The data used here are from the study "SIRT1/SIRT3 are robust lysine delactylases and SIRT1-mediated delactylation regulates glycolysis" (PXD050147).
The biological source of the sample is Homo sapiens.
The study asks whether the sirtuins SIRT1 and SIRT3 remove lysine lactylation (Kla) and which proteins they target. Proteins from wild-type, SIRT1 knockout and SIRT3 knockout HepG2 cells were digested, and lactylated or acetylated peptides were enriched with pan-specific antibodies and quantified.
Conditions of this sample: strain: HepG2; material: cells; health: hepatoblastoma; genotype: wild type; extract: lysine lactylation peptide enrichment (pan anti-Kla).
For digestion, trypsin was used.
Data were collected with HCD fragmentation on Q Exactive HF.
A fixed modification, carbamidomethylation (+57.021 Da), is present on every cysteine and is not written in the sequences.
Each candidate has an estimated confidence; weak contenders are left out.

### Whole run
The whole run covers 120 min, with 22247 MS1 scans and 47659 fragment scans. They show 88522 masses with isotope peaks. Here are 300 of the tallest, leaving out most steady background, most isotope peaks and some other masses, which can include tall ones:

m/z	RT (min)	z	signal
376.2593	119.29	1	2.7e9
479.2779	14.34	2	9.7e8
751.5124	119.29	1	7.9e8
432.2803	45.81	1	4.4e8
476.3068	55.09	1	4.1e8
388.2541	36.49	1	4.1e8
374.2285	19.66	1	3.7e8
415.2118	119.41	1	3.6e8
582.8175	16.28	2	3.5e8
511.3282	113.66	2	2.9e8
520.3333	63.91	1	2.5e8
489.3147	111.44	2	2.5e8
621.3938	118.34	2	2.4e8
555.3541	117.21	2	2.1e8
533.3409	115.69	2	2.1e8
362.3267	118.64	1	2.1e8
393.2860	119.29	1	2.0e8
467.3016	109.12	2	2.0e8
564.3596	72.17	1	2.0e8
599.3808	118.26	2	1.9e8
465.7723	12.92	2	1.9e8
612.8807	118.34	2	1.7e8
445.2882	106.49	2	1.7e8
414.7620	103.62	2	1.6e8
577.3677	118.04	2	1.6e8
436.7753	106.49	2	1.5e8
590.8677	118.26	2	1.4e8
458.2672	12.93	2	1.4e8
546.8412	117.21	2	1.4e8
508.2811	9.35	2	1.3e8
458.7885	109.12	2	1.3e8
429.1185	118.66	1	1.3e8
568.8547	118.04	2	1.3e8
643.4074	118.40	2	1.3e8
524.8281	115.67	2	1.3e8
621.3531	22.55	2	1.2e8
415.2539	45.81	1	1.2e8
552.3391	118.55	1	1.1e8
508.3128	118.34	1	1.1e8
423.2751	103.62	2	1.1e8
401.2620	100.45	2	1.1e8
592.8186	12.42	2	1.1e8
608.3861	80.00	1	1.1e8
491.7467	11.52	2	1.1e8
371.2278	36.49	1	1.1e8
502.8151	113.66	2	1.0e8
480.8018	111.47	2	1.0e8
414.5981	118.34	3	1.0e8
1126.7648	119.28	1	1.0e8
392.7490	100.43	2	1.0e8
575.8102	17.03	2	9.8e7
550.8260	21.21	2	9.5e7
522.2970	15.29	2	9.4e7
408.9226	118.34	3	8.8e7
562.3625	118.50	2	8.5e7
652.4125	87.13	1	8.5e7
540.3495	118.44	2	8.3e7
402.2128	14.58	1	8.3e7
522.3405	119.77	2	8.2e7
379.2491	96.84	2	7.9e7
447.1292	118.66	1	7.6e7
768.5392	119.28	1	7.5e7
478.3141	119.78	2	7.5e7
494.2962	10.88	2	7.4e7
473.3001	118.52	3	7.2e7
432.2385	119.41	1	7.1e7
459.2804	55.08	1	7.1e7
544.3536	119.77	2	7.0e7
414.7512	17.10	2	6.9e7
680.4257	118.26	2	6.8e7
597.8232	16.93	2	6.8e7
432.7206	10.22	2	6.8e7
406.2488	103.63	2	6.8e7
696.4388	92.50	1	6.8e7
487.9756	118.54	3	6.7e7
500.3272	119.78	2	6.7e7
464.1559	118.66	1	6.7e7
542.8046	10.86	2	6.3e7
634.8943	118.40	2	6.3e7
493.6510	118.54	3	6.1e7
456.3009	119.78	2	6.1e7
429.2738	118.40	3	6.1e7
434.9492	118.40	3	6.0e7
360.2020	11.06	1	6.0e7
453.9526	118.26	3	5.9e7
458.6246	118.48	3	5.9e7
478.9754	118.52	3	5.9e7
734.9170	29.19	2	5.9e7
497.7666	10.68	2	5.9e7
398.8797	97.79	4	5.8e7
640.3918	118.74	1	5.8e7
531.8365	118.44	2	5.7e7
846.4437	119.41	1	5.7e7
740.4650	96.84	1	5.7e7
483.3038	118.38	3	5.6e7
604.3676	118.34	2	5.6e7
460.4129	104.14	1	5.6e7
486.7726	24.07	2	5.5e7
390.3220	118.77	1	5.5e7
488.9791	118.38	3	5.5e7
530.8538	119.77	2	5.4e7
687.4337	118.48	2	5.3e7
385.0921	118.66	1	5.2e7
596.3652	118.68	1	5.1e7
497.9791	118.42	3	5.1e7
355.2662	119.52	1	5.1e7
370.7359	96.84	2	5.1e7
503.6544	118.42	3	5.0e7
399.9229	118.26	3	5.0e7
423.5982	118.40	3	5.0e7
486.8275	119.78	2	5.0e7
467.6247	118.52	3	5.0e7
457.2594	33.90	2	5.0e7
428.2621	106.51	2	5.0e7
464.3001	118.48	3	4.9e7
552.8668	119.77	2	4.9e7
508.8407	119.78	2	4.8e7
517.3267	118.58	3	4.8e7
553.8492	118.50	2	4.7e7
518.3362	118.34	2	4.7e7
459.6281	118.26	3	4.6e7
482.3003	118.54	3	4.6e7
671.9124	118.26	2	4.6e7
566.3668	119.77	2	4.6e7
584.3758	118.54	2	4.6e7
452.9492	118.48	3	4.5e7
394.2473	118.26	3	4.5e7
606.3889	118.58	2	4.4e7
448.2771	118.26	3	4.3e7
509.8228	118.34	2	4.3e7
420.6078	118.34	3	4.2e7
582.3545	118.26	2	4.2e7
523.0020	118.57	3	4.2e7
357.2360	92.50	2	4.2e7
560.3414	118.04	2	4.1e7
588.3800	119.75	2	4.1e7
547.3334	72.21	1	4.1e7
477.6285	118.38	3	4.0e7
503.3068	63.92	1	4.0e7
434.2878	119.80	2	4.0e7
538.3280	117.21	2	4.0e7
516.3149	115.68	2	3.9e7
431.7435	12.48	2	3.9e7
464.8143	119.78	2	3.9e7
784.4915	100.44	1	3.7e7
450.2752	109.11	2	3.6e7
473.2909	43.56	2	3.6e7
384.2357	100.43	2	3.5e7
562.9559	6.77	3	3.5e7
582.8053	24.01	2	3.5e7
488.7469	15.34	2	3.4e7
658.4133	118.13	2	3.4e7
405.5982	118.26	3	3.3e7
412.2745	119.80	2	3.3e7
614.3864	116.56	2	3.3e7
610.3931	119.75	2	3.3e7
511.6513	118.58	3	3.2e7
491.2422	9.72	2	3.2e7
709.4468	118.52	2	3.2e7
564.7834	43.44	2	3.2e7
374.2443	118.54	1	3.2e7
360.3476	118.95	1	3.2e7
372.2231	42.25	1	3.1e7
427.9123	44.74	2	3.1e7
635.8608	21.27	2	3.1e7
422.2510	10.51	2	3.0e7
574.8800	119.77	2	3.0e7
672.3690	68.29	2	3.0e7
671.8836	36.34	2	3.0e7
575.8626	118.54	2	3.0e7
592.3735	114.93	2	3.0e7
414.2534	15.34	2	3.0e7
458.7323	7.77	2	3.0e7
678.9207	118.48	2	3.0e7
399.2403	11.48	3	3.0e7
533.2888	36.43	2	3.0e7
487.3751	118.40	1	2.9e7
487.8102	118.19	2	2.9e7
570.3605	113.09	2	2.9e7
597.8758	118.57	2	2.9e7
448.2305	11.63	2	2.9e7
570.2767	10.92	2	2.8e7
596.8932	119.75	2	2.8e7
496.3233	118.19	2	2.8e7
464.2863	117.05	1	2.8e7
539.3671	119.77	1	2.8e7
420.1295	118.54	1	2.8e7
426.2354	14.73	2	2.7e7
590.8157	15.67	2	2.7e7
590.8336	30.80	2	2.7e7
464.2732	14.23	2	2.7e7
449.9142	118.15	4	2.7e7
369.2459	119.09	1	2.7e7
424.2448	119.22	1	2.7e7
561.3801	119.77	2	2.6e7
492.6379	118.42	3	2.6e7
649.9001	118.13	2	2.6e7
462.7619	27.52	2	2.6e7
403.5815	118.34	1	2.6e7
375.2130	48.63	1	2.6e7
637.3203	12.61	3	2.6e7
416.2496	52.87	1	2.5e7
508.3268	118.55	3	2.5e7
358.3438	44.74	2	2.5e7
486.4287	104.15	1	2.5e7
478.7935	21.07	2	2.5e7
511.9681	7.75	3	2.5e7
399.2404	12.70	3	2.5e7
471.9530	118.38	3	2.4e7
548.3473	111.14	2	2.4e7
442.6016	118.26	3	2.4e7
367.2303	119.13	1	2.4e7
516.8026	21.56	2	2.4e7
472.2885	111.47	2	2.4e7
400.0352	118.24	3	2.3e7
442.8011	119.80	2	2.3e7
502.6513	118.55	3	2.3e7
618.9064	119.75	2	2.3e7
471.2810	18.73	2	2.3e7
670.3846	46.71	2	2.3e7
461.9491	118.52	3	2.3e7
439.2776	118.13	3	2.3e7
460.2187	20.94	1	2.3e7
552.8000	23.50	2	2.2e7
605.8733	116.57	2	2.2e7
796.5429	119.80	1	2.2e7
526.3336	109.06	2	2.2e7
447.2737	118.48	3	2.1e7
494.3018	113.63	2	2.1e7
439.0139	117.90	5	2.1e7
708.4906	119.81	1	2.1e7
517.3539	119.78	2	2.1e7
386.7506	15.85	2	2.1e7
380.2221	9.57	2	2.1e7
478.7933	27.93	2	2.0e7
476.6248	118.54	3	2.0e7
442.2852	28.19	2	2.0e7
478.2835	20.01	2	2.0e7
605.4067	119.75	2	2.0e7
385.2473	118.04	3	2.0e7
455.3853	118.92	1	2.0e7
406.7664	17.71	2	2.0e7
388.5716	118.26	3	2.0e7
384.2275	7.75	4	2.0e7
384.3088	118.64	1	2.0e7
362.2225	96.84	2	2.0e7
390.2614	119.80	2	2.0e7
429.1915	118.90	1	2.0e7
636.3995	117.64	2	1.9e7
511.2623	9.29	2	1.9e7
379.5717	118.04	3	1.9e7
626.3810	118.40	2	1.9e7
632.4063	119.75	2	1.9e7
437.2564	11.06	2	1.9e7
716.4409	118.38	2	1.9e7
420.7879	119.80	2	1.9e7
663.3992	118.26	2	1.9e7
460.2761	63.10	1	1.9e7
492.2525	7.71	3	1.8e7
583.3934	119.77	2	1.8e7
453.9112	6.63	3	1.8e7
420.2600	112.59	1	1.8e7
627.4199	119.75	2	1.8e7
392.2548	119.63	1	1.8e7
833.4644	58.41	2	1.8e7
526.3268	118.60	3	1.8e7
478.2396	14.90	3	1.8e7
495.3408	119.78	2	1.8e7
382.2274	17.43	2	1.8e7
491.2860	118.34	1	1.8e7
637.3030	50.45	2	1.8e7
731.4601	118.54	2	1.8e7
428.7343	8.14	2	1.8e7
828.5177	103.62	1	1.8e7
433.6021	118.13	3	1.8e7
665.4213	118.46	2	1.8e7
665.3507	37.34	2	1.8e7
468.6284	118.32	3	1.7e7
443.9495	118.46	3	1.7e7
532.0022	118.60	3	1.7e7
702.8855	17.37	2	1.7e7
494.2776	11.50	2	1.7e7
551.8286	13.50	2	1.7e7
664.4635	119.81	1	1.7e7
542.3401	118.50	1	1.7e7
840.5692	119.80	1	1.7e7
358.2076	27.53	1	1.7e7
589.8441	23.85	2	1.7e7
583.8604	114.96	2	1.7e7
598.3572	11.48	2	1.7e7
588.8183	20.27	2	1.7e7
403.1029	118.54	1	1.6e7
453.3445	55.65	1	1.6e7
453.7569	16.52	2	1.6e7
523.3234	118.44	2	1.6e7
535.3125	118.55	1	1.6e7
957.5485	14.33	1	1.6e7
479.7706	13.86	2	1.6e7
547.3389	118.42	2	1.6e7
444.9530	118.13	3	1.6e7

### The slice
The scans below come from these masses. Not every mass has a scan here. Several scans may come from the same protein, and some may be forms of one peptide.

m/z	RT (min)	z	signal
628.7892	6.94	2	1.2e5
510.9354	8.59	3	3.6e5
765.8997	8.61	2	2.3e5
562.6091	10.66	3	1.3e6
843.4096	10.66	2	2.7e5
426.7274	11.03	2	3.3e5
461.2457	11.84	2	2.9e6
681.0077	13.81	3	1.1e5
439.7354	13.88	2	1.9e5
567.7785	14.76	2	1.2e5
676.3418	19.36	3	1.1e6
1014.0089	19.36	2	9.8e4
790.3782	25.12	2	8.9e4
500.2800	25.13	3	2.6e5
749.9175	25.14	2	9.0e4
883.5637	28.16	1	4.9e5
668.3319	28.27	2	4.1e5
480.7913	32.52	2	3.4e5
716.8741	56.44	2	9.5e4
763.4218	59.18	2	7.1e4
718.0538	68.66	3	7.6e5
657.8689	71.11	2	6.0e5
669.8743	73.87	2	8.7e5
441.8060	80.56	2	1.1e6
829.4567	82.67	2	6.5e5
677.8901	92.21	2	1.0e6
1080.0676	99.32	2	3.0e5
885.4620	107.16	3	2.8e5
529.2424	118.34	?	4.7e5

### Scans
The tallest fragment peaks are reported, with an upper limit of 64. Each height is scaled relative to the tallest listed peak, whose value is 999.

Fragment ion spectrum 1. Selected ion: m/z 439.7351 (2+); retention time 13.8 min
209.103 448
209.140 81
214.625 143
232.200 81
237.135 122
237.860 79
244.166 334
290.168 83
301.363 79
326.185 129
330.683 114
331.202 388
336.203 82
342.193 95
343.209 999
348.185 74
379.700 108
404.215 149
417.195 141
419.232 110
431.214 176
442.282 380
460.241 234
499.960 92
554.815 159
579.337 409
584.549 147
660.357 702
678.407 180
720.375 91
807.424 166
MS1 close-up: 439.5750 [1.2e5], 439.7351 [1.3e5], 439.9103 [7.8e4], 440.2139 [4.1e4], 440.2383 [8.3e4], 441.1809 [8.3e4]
Interpreted peaks: y2 +PK 244.166 | y3 +S 331.202 | y4 +E 460.241 | y5 +K[Lactyl] 660.357 | y5^2 330.683 | y6 +F 807.424 | y6^2 404.215 | b3 +AFK[Lactyl] 419.232 | internal K[Lactyl]ES 417.195
Likeliest peptide: AFK[Lactyl]ESPK
Confidence: very likely, 90%
Source protein: Proliferation marker protein Ki-67 (MKI67, P46013)

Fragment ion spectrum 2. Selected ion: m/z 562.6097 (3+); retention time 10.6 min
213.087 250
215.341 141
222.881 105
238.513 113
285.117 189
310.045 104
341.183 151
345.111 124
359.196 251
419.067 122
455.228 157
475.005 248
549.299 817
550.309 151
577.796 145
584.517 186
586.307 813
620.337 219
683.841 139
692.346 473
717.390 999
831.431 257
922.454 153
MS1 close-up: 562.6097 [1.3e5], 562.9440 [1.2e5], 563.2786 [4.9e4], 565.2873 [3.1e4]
Interpreted peaks: y4 549.299 | y5 +A 620.337 | y6 +P 717.390 | y6^2 359.196 | y7 +N 831.431 | y10^2 +PDK 586.307 | y12^2 +PD 692.346 | y10-NH3^2 577.796 | b3-H2O 285.117 | internal PD 213.087 | internal PDK 341.183 | internal PDKN 455.228
Likeliest peptide: SSQPDPDKNPASSK[Lactyl]R
Confidence: toss-up, 40%
Source protein: Proliferation marker protein Ki-67 (MKI67, P46013), if the peptide is right

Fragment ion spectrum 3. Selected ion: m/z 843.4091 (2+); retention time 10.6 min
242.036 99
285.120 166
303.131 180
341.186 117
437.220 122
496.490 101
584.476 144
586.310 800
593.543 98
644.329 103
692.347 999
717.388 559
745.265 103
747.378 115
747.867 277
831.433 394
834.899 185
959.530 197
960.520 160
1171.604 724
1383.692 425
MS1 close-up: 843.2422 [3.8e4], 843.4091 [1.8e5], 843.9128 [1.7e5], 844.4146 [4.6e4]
Interpreted peaks: y6 717.388 | y7 +N 831.433 | y8 +K 959.530 | y10 +PD 1171.604 | y10^2 586.310 | y12 +PD 1383.692 | y12^2 692.347 | b3 +SSQ 303.131 | y13-H2O^2 747.378 | y13-NH3^2 747.867 | b3-H2O 285.120 | precursor-NH3^2 834.899
Likeliest peptide: SSQPDPDKNPASSK[Lactyl]R
Confidence: long shot, 35%
Source protein: Proliferation marker protein Ki-67 (MKI67, P46013), if the peptide is right

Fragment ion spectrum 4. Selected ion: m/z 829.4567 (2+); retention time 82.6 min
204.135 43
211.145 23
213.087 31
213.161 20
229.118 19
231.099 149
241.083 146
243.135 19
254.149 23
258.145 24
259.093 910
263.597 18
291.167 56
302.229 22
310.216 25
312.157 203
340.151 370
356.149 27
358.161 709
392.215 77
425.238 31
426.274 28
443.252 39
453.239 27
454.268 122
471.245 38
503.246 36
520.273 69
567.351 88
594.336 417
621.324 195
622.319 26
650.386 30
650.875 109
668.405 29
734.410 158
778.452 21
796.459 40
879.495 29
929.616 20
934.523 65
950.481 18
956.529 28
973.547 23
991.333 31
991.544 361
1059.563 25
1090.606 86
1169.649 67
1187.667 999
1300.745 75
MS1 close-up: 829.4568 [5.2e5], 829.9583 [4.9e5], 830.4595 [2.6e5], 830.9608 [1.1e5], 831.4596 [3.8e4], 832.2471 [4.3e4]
Interpreted peaks: y2 +GK 204.135 | y3 +S 291.167 | y4 +T 392.215 | y5 +Q 520.273 | y6 +T 621.324 | y7 +L 734.410 | y8 +K[Lactyl] 934.523 | y9 +G 991.544 | y10 +V 1090.606 | y11 +P 1187.667 | y11^2 594.336 | y12 +L 1300.745 | y12^2 650.875 | b2 +EE 259.093 | b3 +V 358.161 | b4 +L 471.245 | y5-NH3 503.246 | y11-H2O 1169.649 | b2-H2O 241.083 | b3-H2O 340.151 | b4-H2O 453.239 | a2 231.099 | a4 443.252 | internal LP 211.145 | internal VL 213.161 | internal EV 229.118 | internal PVG 254.149 | internal GK[Lactyl] 258.145 | internal VLP 310.216 | internal PVGK[Lactyl] 454.268 | internal PVGK[Lactyl]L 567.351
Likeliest peptide: EEVLPVGK[Lactyl]LTQTSGK
Confidence: very likely, 90%
Source protein: Proliferation marker protein Ki-67 (MKI67, P46013)

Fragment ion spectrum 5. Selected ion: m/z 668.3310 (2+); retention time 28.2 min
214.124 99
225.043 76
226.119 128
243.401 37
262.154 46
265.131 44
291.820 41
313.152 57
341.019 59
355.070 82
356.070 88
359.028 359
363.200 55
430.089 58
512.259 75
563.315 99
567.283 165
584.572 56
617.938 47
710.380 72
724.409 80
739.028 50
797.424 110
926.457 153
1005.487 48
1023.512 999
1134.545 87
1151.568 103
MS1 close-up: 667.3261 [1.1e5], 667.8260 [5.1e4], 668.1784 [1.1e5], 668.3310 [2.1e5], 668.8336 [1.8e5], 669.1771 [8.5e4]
Interpreted peaks: y2 +SR 262.154 | y3 +T 363.200 | y4 +K[Lactyl] 563.315 | y5 +F 710.380 | y6 +S 797.424 | y7 +E 926.457 | y8 +P 1023.512 | y8^2 512.259 | y9 +Q 1151.568 | b3 +SPQ 313.152 | y9-NH3 1134.545 | y9-H2O^2 567.283 | internal PQ 226.119
Likeliest peptide: SPQPESFK[Lactyl]TSR
Confidence: very likely, 90%
Source protein: Proliferation marker protein Ki-67 (MKI67, P46013)

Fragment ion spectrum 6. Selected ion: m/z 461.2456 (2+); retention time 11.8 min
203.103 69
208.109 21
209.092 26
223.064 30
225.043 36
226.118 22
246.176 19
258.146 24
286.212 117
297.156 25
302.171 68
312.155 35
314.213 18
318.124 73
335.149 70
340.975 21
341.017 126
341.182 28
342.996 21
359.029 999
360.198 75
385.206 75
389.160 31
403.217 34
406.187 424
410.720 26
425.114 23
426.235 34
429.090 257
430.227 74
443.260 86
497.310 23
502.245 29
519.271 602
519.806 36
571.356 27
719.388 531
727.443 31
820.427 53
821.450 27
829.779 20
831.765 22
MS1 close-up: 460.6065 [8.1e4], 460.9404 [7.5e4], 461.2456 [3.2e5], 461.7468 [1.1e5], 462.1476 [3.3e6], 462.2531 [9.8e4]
Interpreted peaks: y2 +CR 335.149 | y3 +A 406.187 | y4 +I 519.271 | y5 +K[Lactyl] 719.388 | y5^2 360.198 | y6 +T 820.427 | y6^2 410.720 | b2 +TT 203.103 | b3 +K[Lactyl] 403.217 | y2-NH3 318.124 | y3-NH3 389.160 | y4-NH3 502.245 | b3-H2O 385.206 | internal TK[Lactyl] 302.171
Likeliest peptide: TTK[Lactyl]IACR
Confidence: very likely, 90%
Source protein: Proliferation marker protein Ki-67 (MKI67, P46013)

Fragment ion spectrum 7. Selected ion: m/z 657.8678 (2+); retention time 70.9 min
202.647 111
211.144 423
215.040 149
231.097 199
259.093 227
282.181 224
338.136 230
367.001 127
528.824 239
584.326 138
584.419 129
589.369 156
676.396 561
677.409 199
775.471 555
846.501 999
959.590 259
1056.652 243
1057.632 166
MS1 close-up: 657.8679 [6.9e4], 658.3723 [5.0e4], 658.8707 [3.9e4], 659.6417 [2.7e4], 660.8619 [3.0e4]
Interpreted peaks: y4 589.369 | y5 +S 676.396 | y6 +V 775.471 | y7 +A 846.501 | y8 +L 959.590 | y9 +P 1056.652 | y9^2 528.824 | b2 +EE 259.093 | b3-H2O 338.136 | a2 231.097 | internal PL 211.144 | internal PLA 282.181
Likeliest peptide: EEPLAVSK[Lactyl]LTR
Confidence: very likely, 85%
Source protein: Proliferation marker protein Ki-67 (MKI67, P46013)

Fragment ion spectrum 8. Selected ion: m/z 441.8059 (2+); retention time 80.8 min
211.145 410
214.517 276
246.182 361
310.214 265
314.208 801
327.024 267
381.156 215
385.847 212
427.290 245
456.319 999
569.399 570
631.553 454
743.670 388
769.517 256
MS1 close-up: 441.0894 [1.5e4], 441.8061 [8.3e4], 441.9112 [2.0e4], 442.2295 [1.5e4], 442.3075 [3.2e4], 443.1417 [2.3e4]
Interpreted peaks: y2 +VK 246.182 | y4 +PL 456.319 | y5 +I 569.399 | y6 +K[Lactyl] 769.517 | b2 +LK[Lactyl] 314.208 | b3 +I 427.290 | b5-H2O^2 310.214 | internal IP 211.145
Likeliest peptide: LK[Lactyl]IPLVK
Confidence: likely, 75%
Source protein: Proliferation marker protein Ki-67 (MKI67, P46013), if the peptide is right

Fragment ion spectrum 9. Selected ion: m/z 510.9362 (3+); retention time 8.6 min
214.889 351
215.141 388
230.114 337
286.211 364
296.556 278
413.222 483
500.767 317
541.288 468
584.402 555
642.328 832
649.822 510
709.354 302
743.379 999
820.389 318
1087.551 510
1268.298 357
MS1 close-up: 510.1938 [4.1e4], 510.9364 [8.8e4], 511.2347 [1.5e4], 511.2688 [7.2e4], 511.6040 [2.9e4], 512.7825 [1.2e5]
Interpreted peaks: y3 +THR 413.222 | y4 +Q 541.288 | y5 +T 642.328 | y6 +T 743.379 | y8^2 +GK[Lactyl] 500.767 | y9 +S 1087.551 | y12^2 +TQT 709.354 | b2 +LT 215.141 | y11-H2O^2 649.822 | internal TQ 230.114
Likeliest peptide: LTQTSGK[Lactyl]TTQTHR
Confidence: very likely, 90%
Source protein: Proliferation marker protein Ki-67 (MKI67, P46013)

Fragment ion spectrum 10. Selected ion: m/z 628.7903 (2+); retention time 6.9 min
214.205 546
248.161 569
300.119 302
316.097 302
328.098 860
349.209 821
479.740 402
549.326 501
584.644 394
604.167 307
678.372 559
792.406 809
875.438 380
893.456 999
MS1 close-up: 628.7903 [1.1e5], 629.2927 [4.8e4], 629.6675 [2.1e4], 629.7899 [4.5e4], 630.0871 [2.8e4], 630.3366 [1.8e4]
Interpreted peaks: y2 +TK 248.161 | y3 +T 349.209 | y4 +K[Lactyl] 549.326 | y5 +E 678.372 | y6 +N 792.406 | y7 +T 893.456 | y7-H2O 875.438 | b3-CH4SO 300.119
Likeliest peptide: ESM[Oxidation]TNEK[Lactyl]TTK
Confidence: very likely, 90%
Source protein: Proliferation marker protein Ki-67 (MKI67, P46013)

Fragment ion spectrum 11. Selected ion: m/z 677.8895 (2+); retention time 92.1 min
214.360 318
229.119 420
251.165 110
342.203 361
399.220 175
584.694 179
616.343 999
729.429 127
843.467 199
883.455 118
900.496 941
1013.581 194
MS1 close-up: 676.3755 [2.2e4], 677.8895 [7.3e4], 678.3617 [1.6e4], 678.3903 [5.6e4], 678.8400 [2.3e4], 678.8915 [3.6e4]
Interpreted peaks: y5 616.343 | y6 +L 729.429 | y7 +N 843.467 | y8 +G 900.496 | y9 +L 1013.581 | b2 +LD 229.119 | b3 +L 342.203
Likeliest peptide: LDLLGNLPGSK[Lactyl]R
Confidence: very likely, 85%
Source protein: Proliferation marker protein Ki-67 (MKI67, P46013)

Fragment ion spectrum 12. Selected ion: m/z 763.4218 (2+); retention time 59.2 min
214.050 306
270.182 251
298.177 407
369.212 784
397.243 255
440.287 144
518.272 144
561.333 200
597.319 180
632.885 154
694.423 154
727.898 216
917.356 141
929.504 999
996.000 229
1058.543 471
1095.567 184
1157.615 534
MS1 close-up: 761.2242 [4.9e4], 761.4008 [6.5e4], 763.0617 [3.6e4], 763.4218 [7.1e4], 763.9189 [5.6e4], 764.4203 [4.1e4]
Interpreted peaks: y5 561.333 | y9 929.504 | y10 +E 1058.543 | y11 +V 1157.615 | y13^2 +PK[Lactyl] 727.898 | b3 +APK[Lactyl] 369.212 | b5 +VE 597.319 | internal PK[Lactyl]-CO 270.182 | internal PK[Lactyl] 298.177 | internal PK[Lactyl]V 397.243
Likeliest peptide: APK[Lactyl]VEPVGDVVSTR
Confidence: toss-up, 40%
Source protein: Proliferation marker protein Ki-67 (MKI67, P46013), if the peptide is right

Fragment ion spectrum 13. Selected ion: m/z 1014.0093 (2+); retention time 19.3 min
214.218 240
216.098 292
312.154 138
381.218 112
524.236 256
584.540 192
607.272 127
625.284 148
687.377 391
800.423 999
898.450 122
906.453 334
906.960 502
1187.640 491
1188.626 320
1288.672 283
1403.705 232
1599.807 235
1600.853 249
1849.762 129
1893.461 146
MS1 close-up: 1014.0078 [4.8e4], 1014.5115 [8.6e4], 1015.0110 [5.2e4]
Interpreted peaks: y5 687.377 | y10 1187.640 | y11 +T 1288.672 | y12 +D 1403.705 | y14 +PV 1599.807 | y14^2 800.423 | y16^2 +PD 906.453 | b2 +SQ 216.098 | b6-NH3 607.272 | internal DPV 312.154 | internal PDPVD 524.236 | internal PDPVDT 625.284 | y16^2 13C 906.960
Likeliest peptide: SQPDPVDTPTSSKPQSK[Lactyl]R
Confidence: toss-up, 40%
Source protein: Proliferation marker protein Ki-67 (MKI67, P46013), if the peptide is right

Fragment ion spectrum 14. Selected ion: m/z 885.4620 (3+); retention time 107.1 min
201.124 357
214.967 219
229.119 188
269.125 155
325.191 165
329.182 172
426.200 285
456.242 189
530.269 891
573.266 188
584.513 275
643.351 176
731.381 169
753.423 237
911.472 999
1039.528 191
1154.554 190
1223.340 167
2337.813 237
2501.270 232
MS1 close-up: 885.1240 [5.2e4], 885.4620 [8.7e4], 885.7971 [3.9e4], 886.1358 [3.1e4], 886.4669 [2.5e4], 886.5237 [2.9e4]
Interpreted peaks: y5 530.269 | y6 +L 643.351 | y9 +PGN 911.472 | y9^2 456.242 | y10 +Q 1039.528 | y11 +D 1154.554 | b2 +DI 229.119 | b4-H2O 426.200 | b5-H2O 573.266 | a2 201.124 | internal PGN 269.125 | internal QK[Lactyl] 329.182
Likeliest peptide: DINTFLGTPVQK[Lactyl]LDQPGNLPGSNR as its M+1 isotope
Confidence: toss-up, 40%
Source protein: Proliferation marker protein Ki-67 (MKI67, P46013), if the peptide is right

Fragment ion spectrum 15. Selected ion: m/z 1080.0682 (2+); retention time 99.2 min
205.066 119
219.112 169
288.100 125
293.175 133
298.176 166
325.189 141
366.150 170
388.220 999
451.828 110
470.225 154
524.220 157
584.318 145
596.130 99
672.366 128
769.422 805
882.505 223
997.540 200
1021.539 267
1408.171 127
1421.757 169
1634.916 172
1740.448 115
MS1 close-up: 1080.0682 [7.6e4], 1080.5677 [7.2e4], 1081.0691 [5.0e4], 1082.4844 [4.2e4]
Interpreted peaks: y4 388.220 | y7 +GNL 672.366 | y8 +P 769.422 | y9 +L 882.505 | y10 +D 997.540 | y15 1634.916 | b2 +AF 219.112 | b3 +M[Oxidation] 366.150 | b5 +GT 524.220 | y13-NH3 1421.757 | internal M[Oxidation]G 205.066 | internal TPV 298.176 | internal PVQ 325.189
Likeliest peptide: AFM[Oxidation]GTPVQK[Lactyl]LDLPGNLPGSK as its M+1 isotope
Confidence: toss-up, 40%
Source protein: Proliferation marker protein Ki-67 (MKI67, P46013), if the peptide is right

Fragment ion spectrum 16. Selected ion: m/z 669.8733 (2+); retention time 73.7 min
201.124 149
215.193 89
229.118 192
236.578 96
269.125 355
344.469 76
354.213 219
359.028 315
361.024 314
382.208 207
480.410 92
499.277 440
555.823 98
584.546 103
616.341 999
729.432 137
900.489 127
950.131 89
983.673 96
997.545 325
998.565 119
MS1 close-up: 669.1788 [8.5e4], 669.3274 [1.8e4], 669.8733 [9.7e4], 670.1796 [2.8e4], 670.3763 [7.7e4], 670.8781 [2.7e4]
Interpreted peaks: y5 616.341 | y6 +L 729.432 | y8 +GN 900.489 | y9 +P 997.545 | y9^2 499.277 | y10^2 +L 555.823 | b2 +LD 229.118 | a2 201.124 | internal PGN 269.125 | internal LPGN 382.208
Likeliest peptide: LDLPGNLPGSK[Lactyl]R
Confidence: long shot, 35%
Source protein: Proliferation marker protein Ki-67 (MKI67, P46013), if the peptide is right

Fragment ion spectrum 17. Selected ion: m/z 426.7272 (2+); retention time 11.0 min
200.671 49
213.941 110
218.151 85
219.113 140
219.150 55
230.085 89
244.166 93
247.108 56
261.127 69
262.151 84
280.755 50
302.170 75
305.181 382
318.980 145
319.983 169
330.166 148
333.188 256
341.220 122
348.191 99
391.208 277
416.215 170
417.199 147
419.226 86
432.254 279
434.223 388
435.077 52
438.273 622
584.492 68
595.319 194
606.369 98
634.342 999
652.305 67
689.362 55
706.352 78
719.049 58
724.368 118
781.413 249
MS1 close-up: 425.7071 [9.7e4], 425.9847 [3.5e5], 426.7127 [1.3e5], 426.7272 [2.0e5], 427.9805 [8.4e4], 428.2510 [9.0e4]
Interpreted peaks: y2 +AK 218.151 | y3 +S 305.181 | y4 +E 434.223 | y5 +K[Lactyl] 634.342 | y6 +F 781.413 | y6^2 391.208 | b2 +AF 219.113 | b3 +K[Lactyl] 419.226 | b6 +ESA 706.352 | y4-H2O 416.215 | y4-NH3 417.199 | internal K[Lactyl]E-CO 302.170 | internal K[Lactyl]E 330.166 | internal FK[Lactyl] 348.191
Likeliest peptide: AFK[Lactyl]ESAK
Confidence: likely, 75%
Source protein: Proliferation marker protein Ki-67 (MKI67, P46013), if the peptide is right

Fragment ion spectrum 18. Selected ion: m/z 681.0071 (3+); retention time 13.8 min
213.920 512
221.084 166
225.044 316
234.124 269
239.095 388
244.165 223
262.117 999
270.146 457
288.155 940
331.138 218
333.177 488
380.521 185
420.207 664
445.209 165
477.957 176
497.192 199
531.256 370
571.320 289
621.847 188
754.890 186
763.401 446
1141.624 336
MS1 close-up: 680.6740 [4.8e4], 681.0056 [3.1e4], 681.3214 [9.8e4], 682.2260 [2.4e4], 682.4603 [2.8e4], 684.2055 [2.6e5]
Interpreted peaks: y2 +PK 244.165 | y9 1141.624 | y9^2 571.320 | y10^2 +T 621.847 | y13^2 +PAD 763.401 | y13-NH3^2 754.890
Likeliest peptide: SPQSDPADTPTNTK[Lactyl]QRPK as its M+1 isotope
Confidence: toss-up, 40%
Source protein: Proliferation marker protein Ki-67 (MKI67, P46013), if the peptide is right

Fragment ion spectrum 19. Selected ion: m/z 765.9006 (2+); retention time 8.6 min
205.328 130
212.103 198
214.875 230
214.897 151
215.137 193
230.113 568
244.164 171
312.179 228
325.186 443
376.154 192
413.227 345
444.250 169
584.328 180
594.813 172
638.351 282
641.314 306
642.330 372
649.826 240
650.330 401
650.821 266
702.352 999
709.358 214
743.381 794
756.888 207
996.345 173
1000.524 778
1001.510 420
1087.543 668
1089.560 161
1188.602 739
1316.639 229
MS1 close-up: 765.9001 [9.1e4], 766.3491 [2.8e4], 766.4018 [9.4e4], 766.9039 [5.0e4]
The same neutral mass as scan 9, at another charge and at about the same time. The peaks in common include scan 9's b2, y3, y5, y6, y9 and y12^2.
Interpreted peaks: y2 +HR 312.179 | y3 +T 413.227 | y5 +TQ 642.330 | y6 +T 743.381 | y8 +GK[Lactyl] 1000.524 | y9 +S 1087.543 | y10 +T 1188.602 | y10^2 594.813 | y11 +Q 1316.639 | y12^2 +T 709.358 | b2 +LT 215.137 | b4 +QT 444.250 | y11-H2O^2 649.826 | y11-NH3^2 650.330 | b3-H2O 325.186 | precursor-H2O^2 756.888 | internal TQ-H2O 212.103 | internal TQ 230.113
Likeliest peptide: LTQTSGK[Lactyl]TTQTHR
Confidence: very likely, 90%
Source protein: Proliferation marker protein Ki-67 (MKI67, P46013)

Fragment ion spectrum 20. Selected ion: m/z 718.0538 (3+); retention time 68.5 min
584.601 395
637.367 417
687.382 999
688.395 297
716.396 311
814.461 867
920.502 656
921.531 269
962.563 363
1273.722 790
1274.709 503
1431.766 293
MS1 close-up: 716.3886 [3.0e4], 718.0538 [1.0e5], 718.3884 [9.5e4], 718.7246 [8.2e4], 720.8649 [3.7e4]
Interpreted peaks: y5 687.382 | y10 1273.722 | y10^2 637.367 | y12^2 +GT 716.396 | y14^2 +PV 814.461 | y16^2 +PD 920.502
Likeliest peptide: SPQPDPVGTPTIFKPQSK[Lactyl]R
Confidence: long shot, 35%
Source protein: Proliferation marker protein Ki-67 (MKI67, P46013), if the peptide is right

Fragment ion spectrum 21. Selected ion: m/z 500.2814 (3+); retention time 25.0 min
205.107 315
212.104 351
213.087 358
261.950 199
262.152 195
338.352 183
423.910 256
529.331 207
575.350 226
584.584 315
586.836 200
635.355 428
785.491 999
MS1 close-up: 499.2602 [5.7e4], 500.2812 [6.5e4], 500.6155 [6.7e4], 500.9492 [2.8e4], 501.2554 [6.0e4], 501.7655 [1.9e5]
Interpreted peaks: y2 +SR 262.152 | y4 +K[Lactyl]I 575.350 | y6 +PL 785.491 | y9^2 +SGK 529.331 | y10^2 +D 586.836 | y11^2 +P 635.355 | y11^3 423.910 | b2-H2O 212.104 | b2-NH3 213.087
Likeliest peptide: QTPDSGKPLK[Lactyl]ISR
Confidence: very likely, 85%
Source protein: Proliferation marker protein Ki-67 (MKI67, P46013)

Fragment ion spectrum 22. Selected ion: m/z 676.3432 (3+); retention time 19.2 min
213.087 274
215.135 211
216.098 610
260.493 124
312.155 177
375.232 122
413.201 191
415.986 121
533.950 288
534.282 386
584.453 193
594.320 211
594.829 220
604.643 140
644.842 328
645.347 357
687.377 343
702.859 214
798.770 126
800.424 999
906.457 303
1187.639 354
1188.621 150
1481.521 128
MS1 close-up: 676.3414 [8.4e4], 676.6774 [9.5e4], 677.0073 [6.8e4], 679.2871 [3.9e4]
Interpreted peaks: y2 +K[Lactyl]R 375.232 | y5 +PQS 687.377 | y10 1187.639 | y10^2 594.320 | y11^2 +T 644.842 | y14^2 +PVD 800.424 | y16^2 +PD 906.457 | y16^3 604.643 | b2 +SQ 216.098 | internal PD 213.087 | internal DPV 312.155 | internal PVDT 413.201 | y11^2 13C 645.347
Likeliest peptide: SQPDPVDTPTSSKPQSK[Lactyl]R
Confidence: long shot, 35%
Source protein: Proliferation marker protein Ki-67 (MKI67, P46013), if the peptide is right

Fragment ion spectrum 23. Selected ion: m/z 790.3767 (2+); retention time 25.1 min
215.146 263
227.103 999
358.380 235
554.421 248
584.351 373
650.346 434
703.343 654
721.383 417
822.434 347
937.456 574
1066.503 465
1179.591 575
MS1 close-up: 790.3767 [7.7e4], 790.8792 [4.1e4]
Interpreted peaks: y5 650.346 | y6 +A 721.383 | y7 +T 822.434 | y8 +D 937.456 | y9 +E 1066.503 | y10 +L 1179.591 | y12^2 +PE 703.343 | internal PE 227.103
Likeliest peptide: SSPELEDTATSSK[Lactyl]R
Confidence: very likely, 85%
Source protein: Proliferation marker protein Ki-67 (MKI67, P46013)

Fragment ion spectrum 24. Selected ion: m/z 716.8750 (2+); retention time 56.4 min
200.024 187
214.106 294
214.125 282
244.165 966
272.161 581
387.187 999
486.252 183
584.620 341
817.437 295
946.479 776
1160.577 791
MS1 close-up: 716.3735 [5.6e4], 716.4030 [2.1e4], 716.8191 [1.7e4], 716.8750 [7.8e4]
Interpreted peaks: y7 817.437 | y8 +E 946.479 | y10 +DV 1160.577 | b2 +K[Lactyl]A 272.161 | b3 +D 387.187 | b4 +V 486.252 | a2 244.165
Likeliest peptide: K[Lactyl]ADVEEESLALR as its M+1 isotope
Confidence: toss-up, 40%
Source protein: Proliferation marker protein Ki-67 (MKI67, P46013), if the peptide is right

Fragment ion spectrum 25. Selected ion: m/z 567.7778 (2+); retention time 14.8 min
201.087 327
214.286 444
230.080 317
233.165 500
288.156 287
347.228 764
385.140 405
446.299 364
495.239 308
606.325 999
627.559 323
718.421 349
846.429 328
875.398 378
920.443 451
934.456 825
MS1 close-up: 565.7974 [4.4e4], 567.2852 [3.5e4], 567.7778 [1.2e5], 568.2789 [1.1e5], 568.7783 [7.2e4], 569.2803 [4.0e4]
Interpreted peaks: y2 +K[Lactyl]K 347.228 | y3 +V 446.299 | y4 +C 606.325 | y7 +DNV 934.456 | b2 +AE 201.087
Likeliest peptide: AEDNVCVK[Lactyl]K
Confidence: very likely, 85%
Runners-up: AEDNVCVKK[Lactyl] [long shot, 5%]
Same sequence; the site is what is uncertain.
Source protein: Proliferation marker protein Ki-67 (MKI67, P46013)

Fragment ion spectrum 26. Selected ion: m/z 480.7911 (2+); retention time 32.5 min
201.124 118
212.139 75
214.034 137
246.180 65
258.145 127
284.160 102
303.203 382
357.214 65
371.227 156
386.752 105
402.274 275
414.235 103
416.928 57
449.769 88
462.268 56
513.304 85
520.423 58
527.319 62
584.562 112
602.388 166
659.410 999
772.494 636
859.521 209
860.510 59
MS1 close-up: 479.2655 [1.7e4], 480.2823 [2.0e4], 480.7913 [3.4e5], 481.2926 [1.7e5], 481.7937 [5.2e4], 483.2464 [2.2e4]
Interpreted peaks: y2 +VK 246.180 | y3 +G 303.203 | y4 +V 402.274 | y5 +K[Lactyl] 602.388 | y6 +G 659.410 | y7 +L 772.494 | y7^2 386.752 | y8 +S 859.521 | b3-H2O 284.160 | internal SL 201.124 | internal GK[Lactyl] 258.145 | internal GK[Lactyl]V 357.214 | internal LGK[Lactyl] 371.227 | internal GK[Lactyl]VG 414.235
Likeliest peptide: TSLGK[Lactyl]VGVK
Confidence: very likely, 90%
Source protein: Proliferation marker protein Ki-67 (MKI67, P46013)

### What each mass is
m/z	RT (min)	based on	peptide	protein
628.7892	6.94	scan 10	ESM[Oxidation]TNEK[Lactyl]TTK	MKI67
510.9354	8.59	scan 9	LTQTSGK[Lactyl]TTQTHR	MKI67
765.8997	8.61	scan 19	LTQTSGK[Lactyl]TTQTHR	MKI67
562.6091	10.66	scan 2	SSQPDPDKNPASSK[Lactyl]R (only a guess)	MKI67, if the peptide is right
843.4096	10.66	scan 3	SSQPDPDKNPASSK[Lactyl]R (only a guess)	MKI67, if the peptide is right
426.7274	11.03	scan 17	AFK[Lactyl]ESAK (uncertain)	MKI67, if the peptide is right
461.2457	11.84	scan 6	TTK[Lactyl]IACR	MKI67
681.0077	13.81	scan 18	SPQSDPADTPTNTK[Lactyl]QRPK as its M+1 isotope (only a guess)	MKI67, if the peptide is right
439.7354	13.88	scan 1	AFK[Lactyl]ESPK	MKI67
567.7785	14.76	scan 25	AEDNVCVK[Lactyl]K (site uncertain)	MKI67
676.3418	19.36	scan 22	SQPDPVDTPTSSKPQSK[Lactyl]R (only a guess)	MKI67, if the peptide is right
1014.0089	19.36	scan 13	SQPDPVDTPTSSKPQSK[Lactyl]R (only a guess)	MKI67, if the peptide is right
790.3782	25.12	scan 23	SSPELEDTATSSK[Lactyl]R	MKI67
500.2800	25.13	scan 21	QTPDSGKPLK[Lactyl]ISR	MKI67
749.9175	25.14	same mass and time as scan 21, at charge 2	QTPDSGKPLK[Lactyl]ISR	MKI67
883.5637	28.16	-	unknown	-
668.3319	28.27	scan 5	SPQPESFK[Lactyl]TSR	MKI67
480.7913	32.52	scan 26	TSLGK[Lactyl]VGVK	MKI67
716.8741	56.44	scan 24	K[Lactyl]ADVEEESLALR as its M+1 isotope (only a guess)	MKI67, if the peptide is right
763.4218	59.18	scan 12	APK[Lactyl]VEPVGDVVSTR (only a guess)	MKI67, if the peptide is right
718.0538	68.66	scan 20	SPQPDPVGTPTIFKPQSK[Lactyl]R (only a guess)	MKI67, if the peptide is right
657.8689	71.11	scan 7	EEPLAVSK[Lactyl]LTR	MKI67
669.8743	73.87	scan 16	LDLPGNLPGSK[Lactyl]R (only a guess)	MKI67, if the peptide is right
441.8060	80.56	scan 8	LK[Lactyl]IPLVK (uncertain)	MKI67, if the peptide is right
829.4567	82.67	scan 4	EEVLPVGK[Lactyl]LTQTSGK	MKI67
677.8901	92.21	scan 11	LDLLGNLPGSK[Lactyl]R	MKI67
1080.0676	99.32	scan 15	AFM[Oxidation]GTPVQK[Lactyl]LDLPGNLPGSK as its M+1 isotope (only a guess)	MKI67, if the peptide is right
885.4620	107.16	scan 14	DINTFLGTPVQK[Lactyl]LDQPGNLPGSNR as its M+1 isotope (only a guess)	MKI67, if the peptide is right
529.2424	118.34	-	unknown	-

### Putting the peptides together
- Scans 1, 4, 5, 6, 7, 9, 10, 11, 19, 21, 23, 25 and 26: 12 peptides of Proliferation marker protein Ki-67 (MKI67, P46013). These scans cover residues 1489-1495, 1635-1643, 1725-1734, 1928-1939, 2010-2030, 2466-2476, 2493-2503, 2524-2530, 2827-2840, 2948-2960 and 3236-3244 of its 3256 residues. Scans 2, 3, 8, 12, 13, 14, 15, 16, 17, 18, 20, 22 and 24 may belong here too.